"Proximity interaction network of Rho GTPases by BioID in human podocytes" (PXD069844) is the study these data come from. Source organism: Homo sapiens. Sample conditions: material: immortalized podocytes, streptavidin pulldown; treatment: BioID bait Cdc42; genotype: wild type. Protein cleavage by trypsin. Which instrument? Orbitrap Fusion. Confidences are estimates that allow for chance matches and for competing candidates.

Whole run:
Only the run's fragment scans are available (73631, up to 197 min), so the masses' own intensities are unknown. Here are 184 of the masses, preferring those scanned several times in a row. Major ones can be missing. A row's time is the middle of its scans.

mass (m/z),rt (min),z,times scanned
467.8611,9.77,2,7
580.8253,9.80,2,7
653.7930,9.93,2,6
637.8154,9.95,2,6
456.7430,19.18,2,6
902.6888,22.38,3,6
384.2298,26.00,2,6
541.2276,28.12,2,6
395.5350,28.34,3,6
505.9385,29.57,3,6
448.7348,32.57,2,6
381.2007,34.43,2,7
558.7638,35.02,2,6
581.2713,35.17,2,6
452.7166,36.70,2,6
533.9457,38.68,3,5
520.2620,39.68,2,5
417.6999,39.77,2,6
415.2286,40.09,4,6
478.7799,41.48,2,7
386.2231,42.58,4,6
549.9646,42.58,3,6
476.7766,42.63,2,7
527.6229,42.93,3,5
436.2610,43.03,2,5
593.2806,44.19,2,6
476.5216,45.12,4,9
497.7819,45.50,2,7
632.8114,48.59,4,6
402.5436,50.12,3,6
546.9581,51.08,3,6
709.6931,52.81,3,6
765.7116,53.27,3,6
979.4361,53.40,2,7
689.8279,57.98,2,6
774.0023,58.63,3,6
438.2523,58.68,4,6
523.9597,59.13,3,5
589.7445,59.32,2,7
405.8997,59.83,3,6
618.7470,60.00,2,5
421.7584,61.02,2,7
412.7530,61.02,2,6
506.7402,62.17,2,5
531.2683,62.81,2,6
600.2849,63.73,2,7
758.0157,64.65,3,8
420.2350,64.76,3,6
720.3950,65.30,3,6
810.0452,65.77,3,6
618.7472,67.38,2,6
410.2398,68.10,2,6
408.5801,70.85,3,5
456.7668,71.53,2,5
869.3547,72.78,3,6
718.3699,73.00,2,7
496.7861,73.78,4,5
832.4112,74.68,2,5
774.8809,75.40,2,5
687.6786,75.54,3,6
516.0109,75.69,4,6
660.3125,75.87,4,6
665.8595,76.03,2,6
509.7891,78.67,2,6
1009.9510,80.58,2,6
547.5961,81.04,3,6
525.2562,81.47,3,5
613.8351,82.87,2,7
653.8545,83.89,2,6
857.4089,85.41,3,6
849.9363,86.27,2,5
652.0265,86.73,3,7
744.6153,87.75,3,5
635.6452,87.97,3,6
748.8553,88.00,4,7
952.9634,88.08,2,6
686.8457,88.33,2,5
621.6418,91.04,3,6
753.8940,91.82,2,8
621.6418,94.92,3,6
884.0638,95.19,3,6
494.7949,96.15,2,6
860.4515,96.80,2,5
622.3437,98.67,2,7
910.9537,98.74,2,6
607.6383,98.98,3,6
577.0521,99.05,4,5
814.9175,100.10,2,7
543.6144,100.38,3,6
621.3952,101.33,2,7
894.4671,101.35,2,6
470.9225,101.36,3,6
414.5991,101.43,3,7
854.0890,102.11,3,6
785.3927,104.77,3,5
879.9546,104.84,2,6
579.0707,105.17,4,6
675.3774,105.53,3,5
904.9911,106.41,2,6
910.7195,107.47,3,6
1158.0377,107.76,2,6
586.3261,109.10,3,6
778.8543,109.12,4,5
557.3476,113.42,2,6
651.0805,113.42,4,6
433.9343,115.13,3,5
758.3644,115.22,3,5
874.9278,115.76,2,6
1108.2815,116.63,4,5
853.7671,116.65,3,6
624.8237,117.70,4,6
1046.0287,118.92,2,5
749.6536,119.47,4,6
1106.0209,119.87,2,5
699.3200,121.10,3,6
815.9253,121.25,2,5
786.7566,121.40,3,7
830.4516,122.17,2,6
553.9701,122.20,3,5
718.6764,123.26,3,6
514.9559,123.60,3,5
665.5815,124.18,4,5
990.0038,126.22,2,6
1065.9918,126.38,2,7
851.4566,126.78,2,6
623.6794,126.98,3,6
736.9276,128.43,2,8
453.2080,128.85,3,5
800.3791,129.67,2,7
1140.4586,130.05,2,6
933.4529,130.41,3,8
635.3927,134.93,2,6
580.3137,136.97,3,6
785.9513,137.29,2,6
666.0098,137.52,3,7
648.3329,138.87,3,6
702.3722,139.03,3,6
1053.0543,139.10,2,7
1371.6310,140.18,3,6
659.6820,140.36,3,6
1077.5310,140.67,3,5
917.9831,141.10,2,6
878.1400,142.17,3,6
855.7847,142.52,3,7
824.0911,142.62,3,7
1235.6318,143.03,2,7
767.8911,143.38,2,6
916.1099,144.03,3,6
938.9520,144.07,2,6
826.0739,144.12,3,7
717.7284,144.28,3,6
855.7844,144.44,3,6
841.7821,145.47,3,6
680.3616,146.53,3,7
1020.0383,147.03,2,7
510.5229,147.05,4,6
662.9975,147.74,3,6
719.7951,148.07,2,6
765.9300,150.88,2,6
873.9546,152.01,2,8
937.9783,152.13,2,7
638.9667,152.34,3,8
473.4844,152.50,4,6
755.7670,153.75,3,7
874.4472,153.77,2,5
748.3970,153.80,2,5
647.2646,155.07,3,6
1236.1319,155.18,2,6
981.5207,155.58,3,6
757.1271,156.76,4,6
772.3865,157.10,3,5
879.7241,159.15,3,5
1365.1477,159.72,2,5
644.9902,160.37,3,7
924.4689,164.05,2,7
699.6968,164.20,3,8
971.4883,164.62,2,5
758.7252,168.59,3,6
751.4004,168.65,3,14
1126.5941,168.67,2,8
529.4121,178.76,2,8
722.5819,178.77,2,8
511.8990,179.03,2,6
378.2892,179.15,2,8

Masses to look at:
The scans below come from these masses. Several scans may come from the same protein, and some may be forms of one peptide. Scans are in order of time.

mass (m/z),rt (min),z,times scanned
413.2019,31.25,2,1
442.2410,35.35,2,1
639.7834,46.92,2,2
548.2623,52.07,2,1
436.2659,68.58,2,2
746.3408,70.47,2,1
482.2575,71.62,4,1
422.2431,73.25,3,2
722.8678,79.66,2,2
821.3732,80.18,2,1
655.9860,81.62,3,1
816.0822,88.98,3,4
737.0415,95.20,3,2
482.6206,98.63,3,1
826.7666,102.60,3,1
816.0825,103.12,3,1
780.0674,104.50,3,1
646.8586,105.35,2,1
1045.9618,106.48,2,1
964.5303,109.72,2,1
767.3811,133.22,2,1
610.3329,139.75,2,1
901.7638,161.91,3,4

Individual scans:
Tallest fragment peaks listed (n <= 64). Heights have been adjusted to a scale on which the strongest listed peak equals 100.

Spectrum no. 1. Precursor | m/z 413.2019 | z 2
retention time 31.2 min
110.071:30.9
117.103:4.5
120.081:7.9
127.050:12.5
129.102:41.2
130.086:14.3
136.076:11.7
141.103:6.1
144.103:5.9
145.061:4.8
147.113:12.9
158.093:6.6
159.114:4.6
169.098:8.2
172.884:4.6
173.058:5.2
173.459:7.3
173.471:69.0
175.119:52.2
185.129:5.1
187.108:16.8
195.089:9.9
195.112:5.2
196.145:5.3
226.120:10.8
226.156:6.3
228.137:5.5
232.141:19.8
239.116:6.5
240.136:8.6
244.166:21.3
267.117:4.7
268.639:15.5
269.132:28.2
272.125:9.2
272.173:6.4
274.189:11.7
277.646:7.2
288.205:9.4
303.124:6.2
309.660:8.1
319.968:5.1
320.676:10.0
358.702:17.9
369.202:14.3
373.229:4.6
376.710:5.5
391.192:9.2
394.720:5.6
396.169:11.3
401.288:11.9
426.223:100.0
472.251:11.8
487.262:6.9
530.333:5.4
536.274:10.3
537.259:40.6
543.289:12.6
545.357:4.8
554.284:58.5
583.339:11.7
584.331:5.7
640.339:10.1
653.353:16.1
Top candidate: GDVQGHGR
Estimated probability: 99%
Not ruled out: none close
From: Cytospin-B (SPECC1, Q5M775)
Annotated peaks: 175.119 is y1; 232.141 is y2; 369.202 is y3; 426.223 is y4; 554.284 is y5; 277.646 is y5 2+; 653.353 is y6; 173.058 is b2; 272.125 is b3; 158.093 is y1-NH3; 537.259 is y5-NH3; 269.132 is y5-NH3 2+; 145.061 is a2; 195.089 is internal-GH; 228.137 is internal-VQ; 110.071 is imm H

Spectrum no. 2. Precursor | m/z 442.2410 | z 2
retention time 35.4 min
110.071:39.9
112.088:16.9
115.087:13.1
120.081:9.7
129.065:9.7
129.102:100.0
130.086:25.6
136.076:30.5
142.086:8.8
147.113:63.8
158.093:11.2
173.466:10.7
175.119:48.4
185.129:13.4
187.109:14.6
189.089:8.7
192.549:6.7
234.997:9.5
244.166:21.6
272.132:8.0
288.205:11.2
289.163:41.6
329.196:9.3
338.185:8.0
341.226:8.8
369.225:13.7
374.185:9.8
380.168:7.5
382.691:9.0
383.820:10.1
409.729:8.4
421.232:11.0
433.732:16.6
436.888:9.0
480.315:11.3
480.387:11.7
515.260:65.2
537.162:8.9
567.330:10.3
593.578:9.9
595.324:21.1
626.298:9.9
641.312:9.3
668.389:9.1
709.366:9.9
Top candidate: (fo)-AIRPENR
Estimated probability: 65%
Not ruled out: none close
From: Emerin (EMD, P50402), if the peptide is right
Annotated peaks: 175.119 is y1; 289.163 is y2; 515.260 is y4; 369.225 is b3; 595.324 is b5; 709.366 is b6; 158.093 is y1-NH3; 272.132 is y2-NH3; 185.129 is a2; 341.226 is a3; 567.330 is a5; 433.732 is p-NH3 2+; 112.088 is imm R-NH3

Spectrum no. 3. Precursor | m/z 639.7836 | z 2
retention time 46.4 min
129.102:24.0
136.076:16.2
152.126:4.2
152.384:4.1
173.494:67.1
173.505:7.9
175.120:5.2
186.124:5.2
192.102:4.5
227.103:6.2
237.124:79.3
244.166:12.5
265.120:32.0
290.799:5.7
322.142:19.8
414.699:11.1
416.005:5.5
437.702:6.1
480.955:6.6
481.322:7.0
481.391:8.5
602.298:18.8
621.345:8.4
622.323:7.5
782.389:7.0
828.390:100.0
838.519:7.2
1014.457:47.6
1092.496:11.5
Top candidate: TYGEPESAGPS(fo)R
Estimated probability: 20%
Not ruled out: TYGEPES(fo)AGPSR [20%]
The fragments leave the site open.
From: Emerin (EMD, P50402), if the peptide is right
Annotated peaks for the leading candidate: 175.120 is y1; 602.298 is y6; 828.390 is y8; 414.699 is y8 2+; 1014.457 is y10; 265.120 is b2; 322.142 is b3; 237.124 is a2; 227.103 is internal-EP; 136.076 is imm Y

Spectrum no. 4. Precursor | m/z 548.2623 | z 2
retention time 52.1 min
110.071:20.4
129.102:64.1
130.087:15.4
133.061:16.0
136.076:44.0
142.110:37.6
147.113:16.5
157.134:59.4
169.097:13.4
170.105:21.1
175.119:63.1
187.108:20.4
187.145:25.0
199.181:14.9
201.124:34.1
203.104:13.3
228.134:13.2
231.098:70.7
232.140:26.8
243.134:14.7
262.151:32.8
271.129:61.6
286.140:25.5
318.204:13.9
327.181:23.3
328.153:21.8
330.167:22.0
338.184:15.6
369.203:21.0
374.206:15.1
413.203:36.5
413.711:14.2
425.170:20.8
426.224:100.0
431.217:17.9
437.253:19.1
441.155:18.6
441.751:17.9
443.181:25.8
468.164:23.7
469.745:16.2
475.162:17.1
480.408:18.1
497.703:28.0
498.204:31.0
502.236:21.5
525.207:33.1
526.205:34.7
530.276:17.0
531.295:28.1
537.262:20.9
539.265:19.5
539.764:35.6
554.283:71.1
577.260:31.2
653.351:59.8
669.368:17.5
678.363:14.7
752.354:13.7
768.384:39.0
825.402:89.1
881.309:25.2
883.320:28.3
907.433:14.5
Against scan 1, the neutral mass is about 270.12 Da heavier. The peaks in common include scan 1's y1, y2, y3, y4, y5 and y6. Moved by the same mass: that scan's b2 to 443.181 (b4 here).
Top candidate: (fo)-ELGDVQGHGR
Estimated probability: 90%
Not ruled out: none close
From: Cytospin-B (SPECC1, Q5M775)
Annotated peaks: 175.119 is y1; 232.140 is y2; 369.203 is y3; 426.224 is y4; 554.283 is y5; 653.351 is y6; 327.181 is y6 2+; 768.384 is y7; 825.402 is y8; 413.203 is y8 2+; 469.745 is y9 2+; 271.129 is b2; 328.153 is b3; 443.181 is b4; 537.262 is y5-NH3; 425.170 is b4-H2O; 243.134 is a2; 539.265 is p-H2O 2+; 539.764 is p-NH3 2+; 228.134 is internal-VQ; 286.140 is internal-LGD; 110.071 is imm H

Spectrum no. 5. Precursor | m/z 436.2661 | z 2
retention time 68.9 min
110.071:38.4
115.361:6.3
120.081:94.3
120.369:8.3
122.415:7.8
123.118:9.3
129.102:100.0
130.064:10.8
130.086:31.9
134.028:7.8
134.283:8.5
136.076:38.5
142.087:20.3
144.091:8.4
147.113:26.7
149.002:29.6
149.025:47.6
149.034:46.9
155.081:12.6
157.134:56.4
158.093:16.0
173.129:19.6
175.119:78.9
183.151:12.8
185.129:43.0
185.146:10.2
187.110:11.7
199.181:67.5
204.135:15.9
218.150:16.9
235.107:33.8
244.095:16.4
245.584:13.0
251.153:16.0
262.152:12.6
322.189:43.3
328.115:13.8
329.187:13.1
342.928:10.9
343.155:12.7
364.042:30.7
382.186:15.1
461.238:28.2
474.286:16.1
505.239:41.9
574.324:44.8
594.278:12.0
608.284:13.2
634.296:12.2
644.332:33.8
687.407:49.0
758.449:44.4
Top candidate: LALLNEAK
Estimated probability: 95%
Not ruled out: none close
From: Rapamycin-insensitive companion of mTOR (RICTOR, Q6R327)
Annotated peaks: 147.113 is y1; 218.150 is y2; 461.238 is y4; 574.324 is y5; 687.407 is y6; 758.449 is y7; 185.129 is b2; 129.102 is y1-H2O; 130.086 is y1-NH3; 329.187 is y3-H2O; 157.134 is a2

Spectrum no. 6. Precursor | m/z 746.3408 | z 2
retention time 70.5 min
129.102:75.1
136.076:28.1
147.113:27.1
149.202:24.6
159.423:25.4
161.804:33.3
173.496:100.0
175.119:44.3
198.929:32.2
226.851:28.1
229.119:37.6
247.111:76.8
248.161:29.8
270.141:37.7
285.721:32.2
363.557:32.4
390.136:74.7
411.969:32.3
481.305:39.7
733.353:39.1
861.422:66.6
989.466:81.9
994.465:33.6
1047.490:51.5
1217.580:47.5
Top candidate: C(cm)IDIQQSNEVER
Estimated probability: 99%
Not ruled out: none close
From: Rapamycin-insensitive companion of mTOR (RICTOR, Q6R327)
Annotated peaks: 175.119 is y1; 733.353 is y6; 861.422 is y7; 989.466 is y8; 1217.580 is y10; 390.136 is b3; 247.111 is a2

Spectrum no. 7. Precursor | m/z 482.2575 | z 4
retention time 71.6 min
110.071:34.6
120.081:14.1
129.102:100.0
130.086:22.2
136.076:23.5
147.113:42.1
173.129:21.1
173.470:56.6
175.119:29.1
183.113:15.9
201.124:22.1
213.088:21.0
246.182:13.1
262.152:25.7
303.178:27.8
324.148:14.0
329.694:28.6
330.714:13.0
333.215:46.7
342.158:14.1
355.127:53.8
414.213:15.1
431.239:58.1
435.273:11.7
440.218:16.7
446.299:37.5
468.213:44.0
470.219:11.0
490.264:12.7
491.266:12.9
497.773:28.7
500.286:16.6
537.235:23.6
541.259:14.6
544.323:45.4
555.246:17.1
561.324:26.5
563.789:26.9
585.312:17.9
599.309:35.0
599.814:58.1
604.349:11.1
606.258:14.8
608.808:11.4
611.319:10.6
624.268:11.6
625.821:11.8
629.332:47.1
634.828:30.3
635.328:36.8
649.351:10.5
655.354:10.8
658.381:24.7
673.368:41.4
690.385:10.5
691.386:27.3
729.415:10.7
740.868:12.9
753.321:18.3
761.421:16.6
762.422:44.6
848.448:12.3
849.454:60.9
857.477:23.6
Top candidate: GGLKGSEVGFHGAAPDISVK
Estimated probability: 99%
Not ruled out: none close
From: Neuroblast differentiation-associated protein AHNAK (AHNAK, Q09666)
Annotated peaks: 147.113 is y1; 246.182 is y2; 333.215 is y3; 446.299 is y4; 561.324 is y5; 658.381 is y6; 329.694 is y6 2+; 729.415 is y7; 857.477 is y9; 497.773 is y10 2+; 599.814 is y12 2+; 649.351 is y13 2+; 500.286 is b6; 629.332 is b7; 563.789 is b12 2+; 599.309 is b13 2+; 634.828 is b14 2+; 740.868 is b16 2+; 129.102 is y1-H2O; 130.086 is y1-NH3; 611.319 is b7-H2O; 625.821 is b14-H2O 2+; 342.158 is internal-GFH; 110.071 is imm H; 120.081 is imm F; 635.328 is b14 2+ isotope
Further peaks fit a co-eluting peptide: ISASLLDSR (2+, m/z 481.27): 175.119 is y1; 201.124 is b2; 262.152 is y2; 490.264 is y4; 690.385 is y6; 761.421 is y7; 848.448 is y8

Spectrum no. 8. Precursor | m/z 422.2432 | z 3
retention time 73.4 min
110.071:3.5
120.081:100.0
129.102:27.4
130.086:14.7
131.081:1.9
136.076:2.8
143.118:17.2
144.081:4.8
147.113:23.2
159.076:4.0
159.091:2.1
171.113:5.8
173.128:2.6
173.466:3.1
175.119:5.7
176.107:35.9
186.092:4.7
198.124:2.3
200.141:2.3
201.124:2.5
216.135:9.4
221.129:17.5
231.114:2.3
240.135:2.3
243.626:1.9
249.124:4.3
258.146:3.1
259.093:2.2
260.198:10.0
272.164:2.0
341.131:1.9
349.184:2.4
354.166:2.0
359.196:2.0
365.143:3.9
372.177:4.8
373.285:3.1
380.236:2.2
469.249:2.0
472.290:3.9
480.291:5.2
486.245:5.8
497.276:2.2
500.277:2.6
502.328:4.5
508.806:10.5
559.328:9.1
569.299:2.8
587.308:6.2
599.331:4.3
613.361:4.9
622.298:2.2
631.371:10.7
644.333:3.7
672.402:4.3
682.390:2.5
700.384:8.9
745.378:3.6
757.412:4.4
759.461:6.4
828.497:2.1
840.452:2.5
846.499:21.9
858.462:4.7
Top candidate: FTGLSKEELLK
Estimated probability: 99%
Not ruled out: none close
From: Amino acid transporter heavy chain SLC3A2 (SLC3A2, P08195)
Annotated peaks: 147.113 is y1; 260.198 is y2; 373.285 is y3; 502.328 is y4; 631.371 is y5; 759.461 is y6; 380.236 is y6 2+; 846.499 is y7; 480.291 is y8 2+; 508.806 is y9 2+; 559.328 is y10 2+; 249.124 is b2; 129.102 is y1-H2O; 130.086 is y1-NH3; 613.361 is y5-H2O; 828.497 is y7-H2O; 231.114 is b2-H2O; 745.378 is b7-H2O; 221.129 is a2; 131.081 is internal-TG-CO; 143.118 is internal-GL-CO; 159.076 is internal-TG; 171.113 is internal-GL; 173.128 is internal-LS-CO; 198.124 is internal-SK-H2O; 201.124 is internal-LS; 216.135 is internal-SK; 240.135 is internal-KE-H2O; 258.146 is internal-KE; 259.093 is internal-EE; 272.164 is internal-TGL; 354.166 is internal-EEL-H2O; 359.196 is internal-TGLS; 372.177 is internal-EEL; 500.277 is internal-KEEL; 120.081 is imm F

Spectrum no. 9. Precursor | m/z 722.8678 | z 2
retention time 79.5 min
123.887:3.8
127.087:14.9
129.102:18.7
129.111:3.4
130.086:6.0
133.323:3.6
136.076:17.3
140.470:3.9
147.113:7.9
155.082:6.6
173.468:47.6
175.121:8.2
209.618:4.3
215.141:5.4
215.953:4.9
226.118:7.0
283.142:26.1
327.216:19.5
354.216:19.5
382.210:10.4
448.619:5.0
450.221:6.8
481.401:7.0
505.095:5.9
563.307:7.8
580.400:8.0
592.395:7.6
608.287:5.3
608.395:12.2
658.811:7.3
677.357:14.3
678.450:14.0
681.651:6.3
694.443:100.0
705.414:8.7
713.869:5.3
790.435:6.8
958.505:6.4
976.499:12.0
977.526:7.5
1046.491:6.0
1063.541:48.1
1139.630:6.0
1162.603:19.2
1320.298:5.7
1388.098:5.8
Top candidate: GPQVSS(fo)ALNLDTSK
Estimated probability: 85%
Not ruled out: none close
From: Neuroblast differentiation-associated protein AHNAK (AHNAK, Q09666)
Annotated peaks: 147.113 is y1; 450.221 is y4; 563.307 is y5; 677.357 is y6; 790.435 is y7; 976.499 is y9; 1063.541 is y10; 1162.603 is y11; 155.082 is b2; 283.142 is b3; 382.210 is b4; 129.102 is y1-H2O; 130.086 is y1-NH3; 127.087 is a2; 354.216 is a4; 713.869 is p-H2O 2+

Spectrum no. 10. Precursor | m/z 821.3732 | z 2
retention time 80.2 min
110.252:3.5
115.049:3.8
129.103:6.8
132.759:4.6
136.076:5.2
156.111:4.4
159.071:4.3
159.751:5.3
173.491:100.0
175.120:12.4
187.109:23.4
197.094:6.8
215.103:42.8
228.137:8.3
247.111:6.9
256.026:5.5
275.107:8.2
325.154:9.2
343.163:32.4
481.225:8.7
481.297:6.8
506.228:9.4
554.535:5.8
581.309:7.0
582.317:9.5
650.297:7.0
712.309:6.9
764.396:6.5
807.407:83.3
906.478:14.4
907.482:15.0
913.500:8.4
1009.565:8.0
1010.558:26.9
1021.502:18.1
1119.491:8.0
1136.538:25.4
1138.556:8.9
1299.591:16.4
Top candidate: (fo)-SVQYDDVPEYKDR
Estimated probability: 65%
Not ruled out: S(fo)VQYDDVPEYKDR [20%]
The fragments leave the site open.
From: CD166 antigen (ALCAM, Q13740)
Annotated peaks for the leading candidate: 175.120 is y1; 581.309 is y4; 807.407 is y6; 906.478 is y7; 1021.502 is y8; 1136.538 is y9; 1299.591 is y10; 650.297 is y10 2+; 215.103 is b2; 343.163 is b3; 506.228 is b4; 1119.491 is y9-NH3; 197.094 is b2-H2O; 325.154 is b3-H2O; 187.109 is a2; 228.137 is internal-VQ; 136.076 is imm Y; 907.482 is y7 isotope

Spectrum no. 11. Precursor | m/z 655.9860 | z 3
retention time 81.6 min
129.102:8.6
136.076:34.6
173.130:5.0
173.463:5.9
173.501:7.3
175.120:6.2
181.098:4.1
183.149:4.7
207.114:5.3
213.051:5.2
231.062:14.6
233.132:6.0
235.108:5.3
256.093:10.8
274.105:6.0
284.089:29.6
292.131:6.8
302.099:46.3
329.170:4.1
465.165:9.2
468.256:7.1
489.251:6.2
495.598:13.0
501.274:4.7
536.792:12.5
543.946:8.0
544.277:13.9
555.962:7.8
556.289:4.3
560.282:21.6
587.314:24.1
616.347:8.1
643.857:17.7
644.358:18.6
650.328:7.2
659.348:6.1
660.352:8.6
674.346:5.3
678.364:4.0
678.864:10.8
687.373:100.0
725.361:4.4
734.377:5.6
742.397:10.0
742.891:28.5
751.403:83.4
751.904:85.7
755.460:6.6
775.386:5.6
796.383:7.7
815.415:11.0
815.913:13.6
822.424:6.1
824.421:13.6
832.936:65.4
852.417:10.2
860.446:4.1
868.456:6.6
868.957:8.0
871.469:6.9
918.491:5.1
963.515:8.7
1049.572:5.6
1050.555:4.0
Top candidate: (fo)-DSAYQSITHYRPVSASR
Estimated probability: 75%
Not ruled out: DS(fo)AYQSITHYRPVSASR [15%]
The fragments leave the site open.
From: Emerin (EMD, P50402)
Annotated peaks for the leading candidate: 175.120 is y1; 616.347 is y6; 468.256 is y8 2+; 536.792 is y9 2+; 587.314 is y10 2+; 643.857 is y11 2+; 687.373 is y12 2+; 751.403 is y13 2+; 832.936 is y14 2+; 868.456 is y15 2+; 231.062 is b2; 302.099 is b3; 465.165 is b4; 918.491 is y8-NH3; 678.364 is y12-H2O 2+; 678.864 is y12-NH3 2+; 742.397 is y13-H2O 2+; 742.891 is y13-NH3 2+; 824.421 is y14-NH3 2+; 213.051 is b2-H2O; 284.089 is b3-H2O; 274.105 is a3; 207.114 is internal-AY-CO; 235.108 is internal-AY; 292.131 is internal-YQ; 136.076 is imm Y; 644.358 is y11 2+ isotope; 751.904 is y13 2+ isotope; 868.957 is y15 2+ isotope

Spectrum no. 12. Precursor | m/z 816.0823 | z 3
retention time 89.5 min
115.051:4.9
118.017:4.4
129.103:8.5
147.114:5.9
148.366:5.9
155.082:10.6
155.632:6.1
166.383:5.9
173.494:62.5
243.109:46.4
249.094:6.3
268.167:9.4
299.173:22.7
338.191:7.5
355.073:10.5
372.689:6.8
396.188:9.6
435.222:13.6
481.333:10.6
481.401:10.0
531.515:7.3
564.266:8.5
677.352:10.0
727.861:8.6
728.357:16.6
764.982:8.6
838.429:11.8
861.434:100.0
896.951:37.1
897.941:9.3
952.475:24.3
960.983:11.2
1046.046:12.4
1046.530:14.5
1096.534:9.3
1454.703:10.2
Top candidate: GGQIGLQAPGLSVS(fo)GPQGHLESGSGK
Estimated probability: 20%
Not ruled out: GGQIGLQAPGLS(fo)VSGPQGHLESGSGK [20%]
The fragments leave the site open.
From: Neuroblast differentiation-associated protein AHNAK (AHNAK, Q09666), if the peptide is right
Annotated peaks for the leading candidate: 147.114 is y1; 435.222 is y5; 564.266 is y6; 677.352 is y7; 1096.534 is y11; 1454.703 is y15; 727.861 is y15 2+; 861.434 is y18 2+; 896.951 is y19 2+; 960.983 is y20 2+; 1046.046 is y22 2+; 115.051 is b2; 243.109 is b3; 129.103 is y1-H2O; 952.475 is y20-NH3 2+; 338.191 is b4-H2O; 396.188 is b5-NH3; 155.082 is internal-PG; 268.167 is internal-PGL; 299.173 is internal-GQI

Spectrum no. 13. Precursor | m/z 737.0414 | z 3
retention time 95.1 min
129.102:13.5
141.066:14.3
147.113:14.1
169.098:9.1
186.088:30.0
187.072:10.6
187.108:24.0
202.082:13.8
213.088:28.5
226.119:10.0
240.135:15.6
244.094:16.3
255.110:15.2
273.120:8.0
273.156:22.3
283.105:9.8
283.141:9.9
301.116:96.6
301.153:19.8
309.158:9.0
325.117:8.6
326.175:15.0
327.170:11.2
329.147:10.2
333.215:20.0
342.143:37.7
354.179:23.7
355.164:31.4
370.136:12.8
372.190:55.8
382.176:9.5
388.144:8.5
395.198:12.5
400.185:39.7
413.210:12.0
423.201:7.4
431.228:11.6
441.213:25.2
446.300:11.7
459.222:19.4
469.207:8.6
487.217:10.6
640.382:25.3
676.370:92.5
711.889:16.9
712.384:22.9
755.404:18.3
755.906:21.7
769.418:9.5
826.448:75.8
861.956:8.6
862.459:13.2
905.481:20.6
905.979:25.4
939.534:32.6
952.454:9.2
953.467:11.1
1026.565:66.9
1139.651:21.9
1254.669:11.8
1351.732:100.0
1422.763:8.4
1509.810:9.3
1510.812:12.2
Top candidate: GGADVSGGVSAPDISLGEGHLSVK
Estimated probability: 99%
Not ruled out: none close
From: Neuroblast differentiation-associated protein AHNAK (AHNAK, Q09666)
Annotated peaks: 147.113 is y1; 333.215 is y3; 446.300 is y4; 640.382 is y6; 769.418 is y7; 826.448 is y8; 939.534 is y9; 1026.565 is y10; 1139.651 is y11; 1254.669 is y12; 1351.732 is y13; 676.370 is y13 2+; 1422.763 is y14; 711.889 is y14 2+; 1509.810 is y15; 755.404 is y15 2+; 861.956 is y18 2+; 905.481 is y19 2+; 186.088 is b3; 301.116 is b4; 400.185 is b5; 487.217 is b6; 129.102 is y1-H2O; 283.105 is b4-H2O; 382.176 is b5-H2O; 469.207 is b6-H2O; 273.120 is a4; 372.190 is a5; 459.222 is a6; 169.098 is internal-AP; 187.072 is internal-AD; 187.108 is internal-VS; 202.082 is internal-SGG; 213.088 is internal-PD; 244.094 is internal-GAD; 301.153 is internal-VSGG; 326.175 is internal-PDI; 755.906 is y15 2+ isotope; 862.459 is y18 2+ isotope; 905.979 is y19 2+ isotope; 1510.812 is y15 isotope

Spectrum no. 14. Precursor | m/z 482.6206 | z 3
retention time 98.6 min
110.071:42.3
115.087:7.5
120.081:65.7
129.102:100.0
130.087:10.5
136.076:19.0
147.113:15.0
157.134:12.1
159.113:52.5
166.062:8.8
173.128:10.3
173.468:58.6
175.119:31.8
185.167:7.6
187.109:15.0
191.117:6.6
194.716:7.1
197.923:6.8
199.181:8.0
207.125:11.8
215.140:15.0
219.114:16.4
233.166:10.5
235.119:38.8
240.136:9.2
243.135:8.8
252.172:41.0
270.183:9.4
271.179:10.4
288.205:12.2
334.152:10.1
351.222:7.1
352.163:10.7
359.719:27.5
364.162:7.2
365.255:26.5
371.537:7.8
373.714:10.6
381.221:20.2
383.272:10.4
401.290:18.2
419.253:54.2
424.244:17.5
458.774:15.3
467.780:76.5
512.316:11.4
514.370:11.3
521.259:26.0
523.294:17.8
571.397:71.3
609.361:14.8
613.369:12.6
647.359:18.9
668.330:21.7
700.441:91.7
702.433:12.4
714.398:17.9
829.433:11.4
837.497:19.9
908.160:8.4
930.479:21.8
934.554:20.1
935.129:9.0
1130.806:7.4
Top candidate: (fo)-LKLEPHEGLLLR
Estimated probability: 85%
Not ruled out: none close
From: Amino acid transporter heavy chain SLC3A2 (SLC3A2, P08195)
Annotated peaks: 175.119 is y1; 288.205 is y2; 401.290 is y3; 514.370 is y4; 571.397 is y5; 700.441 is y6; 837.497 is y7; 419.253 is y7 2+; 934.554 is y8; 467.780 is y8 2+; 270.183 is b2; 383.272 is b3; 512.316 is b4; 609.361 is b5; 373.714 is b6 2+; 523.294 is b9 2+; 271.179 is y2-NH3; 458.774 is y8-H2O 2+; 252.172 is b2-H2O; 365.255 is b3-H2O; 207.125 is internal-PH-CO; 215.140 is internal-LE-CO; 235.119 is internal-PH; 243.135 is internal-LE; 364.162 is internal-EPH; 647.359 is internal-PHEGLL; 110.071 is imm H

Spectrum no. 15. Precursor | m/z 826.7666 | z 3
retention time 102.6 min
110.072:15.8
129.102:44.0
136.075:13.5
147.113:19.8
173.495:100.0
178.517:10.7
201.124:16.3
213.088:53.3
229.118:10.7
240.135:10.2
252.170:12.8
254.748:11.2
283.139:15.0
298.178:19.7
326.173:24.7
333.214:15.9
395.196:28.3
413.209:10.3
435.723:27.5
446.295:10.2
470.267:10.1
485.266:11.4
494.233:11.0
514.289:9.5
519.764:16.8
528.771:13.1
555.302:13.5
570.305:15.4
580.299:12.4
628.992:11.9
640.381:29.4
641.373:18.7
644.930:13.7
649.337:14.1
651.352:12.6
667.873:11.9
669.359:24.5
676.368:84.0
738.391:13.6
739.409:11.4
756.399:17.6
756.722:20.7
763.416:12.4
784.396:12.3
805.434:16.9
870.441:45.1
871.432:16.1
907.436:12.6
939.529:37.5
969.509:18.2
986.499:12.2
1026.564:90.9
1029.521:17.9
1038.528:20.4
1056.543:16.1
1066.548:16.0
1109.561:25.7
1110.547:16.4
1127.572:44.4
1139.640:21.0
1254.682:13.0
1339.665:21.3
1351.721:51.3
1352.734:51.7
Against scan 13, the neutral mass is about 269.18 Da heavier. Shared peaks include that scan's y4, y6, y9, y10, y11, y12, y13 and y13 2+. Moved by the same mass: scan 13's b5 to 669.359 (b7 here), b6 to 756.399 (b8 here).
Top candidate: (fo)-IKGGADVSGGVSAPDISLGEGHLSVK
Estimated probability: 75%
Not ruled out: none close
From: Neuroblast differentiation-associated protein AHNAK (AHNAK, Q09666), if the peptide is right
Annotated peaks: 147.113 is y1; 333.214 is y3; 446.295 is y4; 640.381 is y6; 939.529 is y9; 470.267 is y9 2+; 1026.564 is y10; 1139.640 is y11; 1254.682 is y12; 1351.721 is y13; 676.368 is y13 2+; 669.359 is b7; 756.399 is b8; 870.441 is b10; 435.723 is b10 2+; 969.509 is b11; 1056.543 is b12; 528.771 is b12 2+; 1127.572 is b13; 1339.665 is b15; 129.102 is y1-H2O; 252.170 is b2-H2O; 651.352 is b7-H2O; 326.173 is b7-H2O 2+; 738.391 is b8-H2O; 1038.528 is b12-H2O; 519.764 is b12-H2O 2+; 1109.561 is b13-H2O; 1110.547 is b13-NH3; 201.124 is internal-IS; 213.088 is internal-PD; 229.118 is internal-DI; 110.072 is imm H; 1352.734 is y13 isotope

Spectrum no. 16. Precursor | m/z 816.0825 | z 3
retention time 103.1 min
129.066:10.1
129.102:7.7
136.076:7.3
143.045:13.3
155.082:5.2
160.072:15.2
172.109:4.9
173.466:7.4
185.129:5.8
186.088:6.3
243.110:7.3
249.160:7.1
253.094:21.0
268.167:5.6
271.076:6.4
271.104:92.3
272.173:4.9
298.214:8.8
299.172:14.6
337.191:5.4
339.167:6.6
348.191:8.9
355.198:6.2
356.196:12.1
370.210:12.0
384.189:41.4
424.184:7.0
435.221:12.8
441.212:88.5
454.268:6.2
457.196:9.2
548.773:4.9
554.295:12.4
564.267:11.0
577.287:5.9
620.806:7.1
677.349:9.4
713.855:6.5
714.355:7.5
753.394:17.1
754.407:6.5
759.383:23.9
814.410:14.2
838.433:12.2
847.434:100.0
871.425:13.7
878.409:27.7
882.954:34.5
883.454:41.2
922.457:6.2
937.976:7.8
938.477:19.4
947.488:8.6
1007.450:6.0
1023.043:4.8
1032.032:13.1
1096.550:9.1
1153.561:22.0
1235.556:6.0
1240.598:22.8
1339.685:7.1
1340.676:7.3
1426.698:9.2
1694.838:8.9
Top candidate: (fo)-GGQIGLQAPGLSVSGPQGHLESGSGK
Estimated probability: 90%
Not ruled out: none close
From: Neuroblast differentiation-associated protein AHNAK (AHNAK, Q09666)
Annotated peaks: 348.191 is y4; 435.221 is y5; 564.267 is y6; 677.349 is y7; 814.410 is y8; 871.425 is y9; 1096.550 is y11; 548.773 is y11 2+; 1153.561 is y12; 577.287 is y12 2+; 1240.598 is y13; 620.806 is y13 2+; 1339.685 is y14; 1426.698 is y15; 713.855 is y15 2+; 847.434 is y18 2+; 882.954 is y19 2+; 1032.032 is y22 2+; 143.045 is b2; 271.104 is b3; 384.189 is b4; 441.212 is b5; 554.295 is b6; 753.394 is b8; 129.102 is y1-H2O; 838.433 is y18-H2O 2+; 937.976 is y20-H2O 2+; 938.477 is y20-NH3 2+; 1023.043 is y22-H2O 2+; 253.094 is b3-H2O; 424.184 is b5-NH3; 243.110 is a3; 356.196 is a4; 155.082 is internal-PG; 186.088 is internal-GQ; 268.167 is internal-PGL; 299.172 is internal-GQI; 355.198 is internal-PGLS; 370.210 is internal-GLQA; 454.268 is internal-PGLSV; 714.355 is y15 2+ isotope; 883.454 is y19 2+ isotope

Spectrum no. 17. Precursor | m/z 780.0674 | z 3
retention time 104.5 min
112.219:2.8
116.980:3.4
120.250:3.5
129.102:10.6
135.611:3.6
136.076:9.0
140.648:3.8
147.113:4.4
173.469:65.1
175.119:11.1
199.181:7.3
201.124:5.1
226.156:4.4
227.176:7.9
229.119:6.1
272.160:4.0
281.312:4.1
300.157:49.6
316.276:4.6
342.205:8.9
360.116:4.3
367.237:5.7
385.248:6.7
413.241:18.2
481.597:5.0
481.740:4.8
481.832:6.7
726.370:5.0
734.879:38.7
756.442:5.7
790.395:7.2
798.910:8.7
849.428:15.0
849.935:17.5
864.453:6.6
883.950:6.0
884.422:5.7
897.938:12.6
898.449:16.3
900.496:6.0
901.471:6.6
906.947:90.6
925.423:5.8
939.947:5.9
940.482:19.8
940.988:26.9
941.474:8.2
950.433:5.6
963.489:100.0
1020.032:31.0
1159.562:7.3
Top candidate: ADLLLS(fo)TQPGREEGSPLELER
Estimated probability: 40%
Not ruled out: none close
From: Amino acid transporter heavy chain SLC3A2 (SLC3A2, P08195), if the peptide is right
Annotated peaks: 175.119 is y1; 756.442 is y6; 900.496 is y8; 734.879 is y13 2+; 798.910 is y14 2+; 849.428 is y15 2+; 906.947 is y16 2+; 963.489 is y17 2+; 1020.032 is y18 2+; 300.157 is b3; 413.241 is b4; 726.370 is y13-NH3 2+; 790.395 is y14-NH3 2+; 897.938 is y16-H2O 2+; 898.449 is y16-NH3 2+; 272.160 is a3; 385.248 is a4; 199.181 is internal-LL-CO; 201.124 is internal-DL-CO; 227.176 is internal-LL; 229.119 is internal-DL; 342.205 is internal-DLL; 849.935 is y15 2+ isotope

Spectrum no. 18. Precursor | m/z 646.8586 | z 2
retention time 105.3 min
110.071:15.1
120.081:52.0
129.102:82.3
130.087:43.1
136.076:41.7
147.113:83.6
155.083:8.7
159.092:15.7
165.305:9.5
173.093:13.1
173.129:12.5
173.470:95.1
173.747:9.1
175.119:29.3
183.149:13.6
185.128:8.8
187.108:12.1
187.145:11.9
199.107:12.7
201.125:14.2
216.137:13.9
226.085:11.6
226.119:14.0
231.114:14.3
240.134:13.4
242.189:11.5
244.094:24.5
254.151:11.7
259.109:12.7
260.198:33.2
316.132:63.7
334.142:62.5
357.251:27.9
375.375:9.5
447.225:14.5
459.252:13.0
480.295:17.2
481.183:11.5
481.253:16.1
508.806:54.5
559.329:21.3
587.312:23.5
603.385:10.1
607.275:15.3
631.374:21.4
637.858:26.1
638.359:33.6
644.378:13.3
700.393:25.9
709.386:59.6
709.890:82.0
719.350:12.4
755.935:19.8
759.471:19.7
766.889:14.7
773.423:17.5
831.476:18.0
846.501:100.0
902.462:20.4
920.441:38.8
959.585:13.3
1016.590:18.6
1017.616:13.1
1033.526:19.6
Compared with scan 8, the neutral mass is about 27.99 Da heavier. The peaks in common include scan 8's y1, y2, y5, y6, y7, y8 2+, y9 2+ and y10 2+.
Top candidate: (fo)-FTGLSKEELLK
Estimated probability: 90%
Not ruled out: none close
From: Amino acid transporter heavy chain SLC3A2 (SLC3A2, P08195)
Annotated peaks: 147.113 is y1; 260.198 is y2; 631.374 is y5; 759.471 is y6; 846.501 is y7; 959.585 is y8; 480.295 is y8 2+; 1016.590 is y9; 508.806 is y9 2+; 559.329 is y10 2+; 334.142 is b3; 447.225 is b4; 920.441 is b8; 1033.526 is b9; 129.102 is y1-H2O; 130.087 is y1-NH3; 242.189 is y2-H2O; 259.109 is b2-H2O; 316.132 is b3-H2O; 637.858 is p-H2O 2+; 638.359 is p-NH3 2+; 173.129 is internal-LS-CO; 201.125 is internal-LS; 216.137 is internal-SK; 120.081 is imm F

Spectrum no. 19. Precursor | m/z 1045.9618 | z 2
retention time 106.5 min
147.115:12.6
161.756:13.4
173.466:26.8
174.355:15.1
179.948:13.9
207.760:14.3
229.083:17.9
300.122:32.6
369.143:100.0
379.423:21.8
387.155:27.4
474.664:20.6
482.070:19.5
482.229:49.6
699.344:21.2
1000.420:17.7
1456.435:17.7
Top candidate: (fo)-AEASIQAGAGDGEWEESEVK
Estimated probability: 40%
Not ruled out: none close
From: Neuroblast differentiation-associated protein AHNAK (AHNAK, Q09666), if the peptide is right
Annotated peaks: 147.115 is y1; 229.083 is b2; 300.122 is b3; 387.155 is b4; 699.344 is b7; 369.143 is b4-H2O; 482.229 is b5-H2O

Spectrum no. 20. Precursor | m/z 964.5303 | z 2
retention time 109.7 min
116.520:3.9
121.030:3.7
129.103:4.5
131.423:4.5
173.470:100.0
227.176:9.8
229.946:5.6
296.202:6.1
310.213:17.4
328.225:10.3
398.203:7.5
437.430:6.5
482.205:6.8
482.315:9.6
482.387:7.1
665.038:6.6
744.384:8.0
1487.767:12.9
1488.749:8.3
Top candidate: IITIPATQLAQC(cm)QLQTK
Estimated probability: 60%
Not ruled out: none close
From: Isoform 2 of ETS-related transcription factor Elf-2 (ELF2, Q15723-2) (or a close relative), if the peptide is right
Annotated peaks: 1487.767 is y13; 744.384 is y13 2+; 227.176 is b2; 328.225 is b3; 129.103 is y1-H2O; 310.213 is b3-H2O; 398.203 is internal-PATQ

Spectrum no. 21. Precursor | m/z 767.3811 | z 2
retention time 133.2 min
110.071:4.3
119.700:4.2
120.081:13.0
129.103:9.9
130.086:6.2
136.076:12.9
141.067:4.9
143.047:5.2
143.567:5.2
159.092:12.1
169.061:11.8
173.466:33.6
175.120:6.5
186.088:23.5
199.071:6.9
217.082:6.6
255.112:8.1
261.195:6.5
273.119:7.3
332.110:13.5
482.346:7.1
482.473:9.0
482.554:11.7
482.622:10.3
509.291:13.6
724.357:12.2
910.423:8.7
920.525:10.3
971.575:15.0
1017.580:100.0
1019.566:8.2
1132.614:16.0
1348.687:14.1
Top candidate: GQSEDPGS(fo)LLSLFR
Estimated probability: 20%
Not ruled out: GQSEDPGSLLS(fo)LFR [20%]
The fragments leave the site open.
From: Amino acid transporter heavy chain SLC3A2 (SLC3A2, P08195), if the peptide is right
Annotated peaks for the leading candidate: 175.120 is y1; 920.525 is y8; 1017.580 is y9; 509.291 is y9 2+; 1132.614 is y10; 1348.687 is y12; 186.088 is b2; 273.119 is b3; 169.061 is b2-NH3; 255.112 is b3-H2O; 199.071 is internal-SE-H2O; 217.082 is internal-SE; 332.110 is internal-SED; 120.081 is imm F

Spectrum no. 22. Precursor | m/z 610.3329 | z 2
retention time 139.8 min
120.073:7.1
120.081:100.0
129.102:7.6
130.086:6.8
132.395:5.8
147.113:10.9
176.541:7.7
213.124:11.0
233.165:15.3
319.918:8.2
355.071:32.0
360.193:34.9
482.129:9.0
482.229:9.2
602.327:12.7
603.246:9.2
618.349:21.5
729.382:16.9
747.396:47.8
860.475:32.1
Top candidate: (fo)-ALFLETEQLK
Estimated probability: 90%
Not ruled out: none close
From: CD166 antigen (ALCAM, Q13740)
Annotated peaks: 147.113 is y1; 618.349 is y5; 747.396 is y6; 860.475 is y7; 213.124 is b2; 360.193 is b3; 129.102 is y1-H2O; 130.086 is y1-NH3; 729.382 is y6-H2O; 120.081 is imm F

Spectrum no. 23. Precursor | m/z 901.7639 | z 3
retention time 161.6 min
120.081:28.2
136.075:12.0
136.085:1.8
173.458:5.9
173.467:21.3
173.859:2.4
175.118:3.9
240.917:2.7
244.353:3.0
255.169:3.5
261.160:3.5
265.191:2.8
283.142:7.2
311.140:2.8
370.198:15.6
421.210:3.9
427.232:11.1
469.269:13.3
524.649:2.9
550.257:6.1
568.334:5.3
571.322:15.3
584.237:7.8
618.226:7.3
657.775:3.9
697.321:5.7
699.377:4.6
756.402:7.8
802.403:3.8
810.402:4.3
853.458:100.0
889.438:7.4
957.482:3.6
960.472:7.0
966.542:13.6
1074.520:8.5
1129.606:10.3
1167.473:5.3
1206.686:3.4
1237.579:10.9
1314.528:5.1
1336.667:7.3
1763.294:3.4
Top candidate: C(cm)LGN(deam)GNPPPEEFLFYLPGQPEGIR
Estimated probability: 65%
Not ruled out: C(cm)LGNGN(deam)PPPEEFLFYLPGQPEGIR [20%]
The fragments leave the site open.
From: CD166 antigen (ALCAM, Q13740)
Annotated peaks for the leading candidate: 175.118 is y1; 571.322 is y5; 699.377 is y6; 756.402 is y7; 853.458 is y8; 427.232 is y8 2+; 966.542 is y9; 1129.606 is y10; 810.402 is y22 3+; 618.226 is b6; 1167.473 is b11; 1314.528 is b12; 889.438 is y15-NH3 2+; 261.160 is internal-FL; 283.142 is internal-PGQ; 311.140 is internal-FY; 421.210 is internal-PPPE; 550.257 is internal-PPPEE; 697.321 is internal-PPPEEF; 120.081 is imm F; 136.075 is imm Y

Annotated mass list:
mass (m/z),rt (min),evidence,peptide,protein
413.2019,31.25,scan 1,GDVQGHGR,SPECC1
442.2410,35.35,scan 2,(fo)-AIRPENR (uncertain),"EMD, if the peptide is right"
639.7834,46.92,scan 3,TYGEPESAGPS(fo)R (only a guess),"EMD, if the peptide is right"
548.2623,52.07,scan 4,(fo)-ELGDVQGHGR,SPECC1
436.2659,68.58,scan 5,LALLNEAK,RICTOR
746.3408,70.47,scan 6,C(cm)IDIQQSNEVER,RICTOR
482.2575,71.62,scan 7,GGLKGSEVGFHGAAPDISVK,AHNAK
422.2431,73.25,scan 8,FTGLSKEELLK,SLC3A2
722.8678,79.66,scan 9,GPQVSS(fo)ALNLDTSK,AHNAK
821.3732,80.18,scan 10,(fo)-SVQYDDVPEYKDR (site uncertain),ALCAM
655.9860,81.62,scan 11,(fo)-DSAYQSITHYRPVSASR (site uncertain),EMD
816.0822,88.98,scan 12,GGQIGLQAPGLSVS(fo)GPQGHLESGSGK (only a guess),"AHNAK, if the peptide is right"
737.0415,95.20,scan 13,GGADVSGGVSAPDISLGEGHLSVK,AHNAK
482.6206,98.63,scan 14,(fo)-LKLEPHEGLLLR,SLC3A2
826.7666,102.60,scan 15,(fo)-IKGGADVSGGVSAPDISLGEGHLSVK (uncertain),"AHNAK, if the peptide is right"
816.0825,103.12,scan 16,(fo)-GGQIGLQAPGLSVSGPQGHLESGSGK,AHNAK
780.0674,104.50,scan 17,ADLLLS(fo)TQPGREEGSPLELER (only a guess),"SLC3A2, if the peptide is right"
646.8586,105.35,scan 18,(fo)-FTGLSKEELLK,SLC3A2
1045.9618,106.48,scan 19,(fo)-AEASIQAGAGDGEWEESEVK (only a guess),"AHNAK, if the peptide is right"
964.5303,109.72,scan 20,IITIPATQLAQC(cm)QLQTK (uncertain),"ELF2 (or a close relative), if the peptide is right"
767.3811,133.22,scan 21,GQSEDPGS(fo)LLSLFR (only a guess),"SLC3A2, if the peptide is right"
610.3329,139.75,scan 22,(fo)-ALFLETEQLK,ALCAM
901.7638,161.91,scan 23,C(cm)LGN(deam)GNPPPEEFLFYLPGQPEGIR (site uncertain),ALCAM

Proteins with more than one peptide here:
- Scans 1 and 4: 2 peptides of Cytospin-B (SPECC1, Q5M775). These scans cover residues 766-775 of its 1068 residues.
- Scans 5 and 6: 2 peptides of Rapamycin-insensitive companion of mTOR (RICTOR, Q6R327). These scans cover residues 90-97 and 132-143 of its 1708 residues.
- Scans 7, 9, 13 and 16: 4 peptides of Neuroblast differentiation-associated protein AHNAK (AHNAK, Q09666). These scans cover residues 5525-5544, 5568-5591, 5599-5612 and 5630-5655 of its 5890 residues. Scans 12, 15 and 19 may belong here too.
- Scans 8, 14 and 18: 2 peptides of Amino acid transporter heavy chain SLC3A2 (SLC3A2, P08195). These scans cover residues 161-171 and 614-625 of its 630 residues. Scans 17 and 21 may belong here too.
- Scans 10, 22 and 23: 3 peptides of CD166 antigen (ALCAM, Q13740). These scans cover residues 77-89, 143-152 and 270-293 of its 583 residues.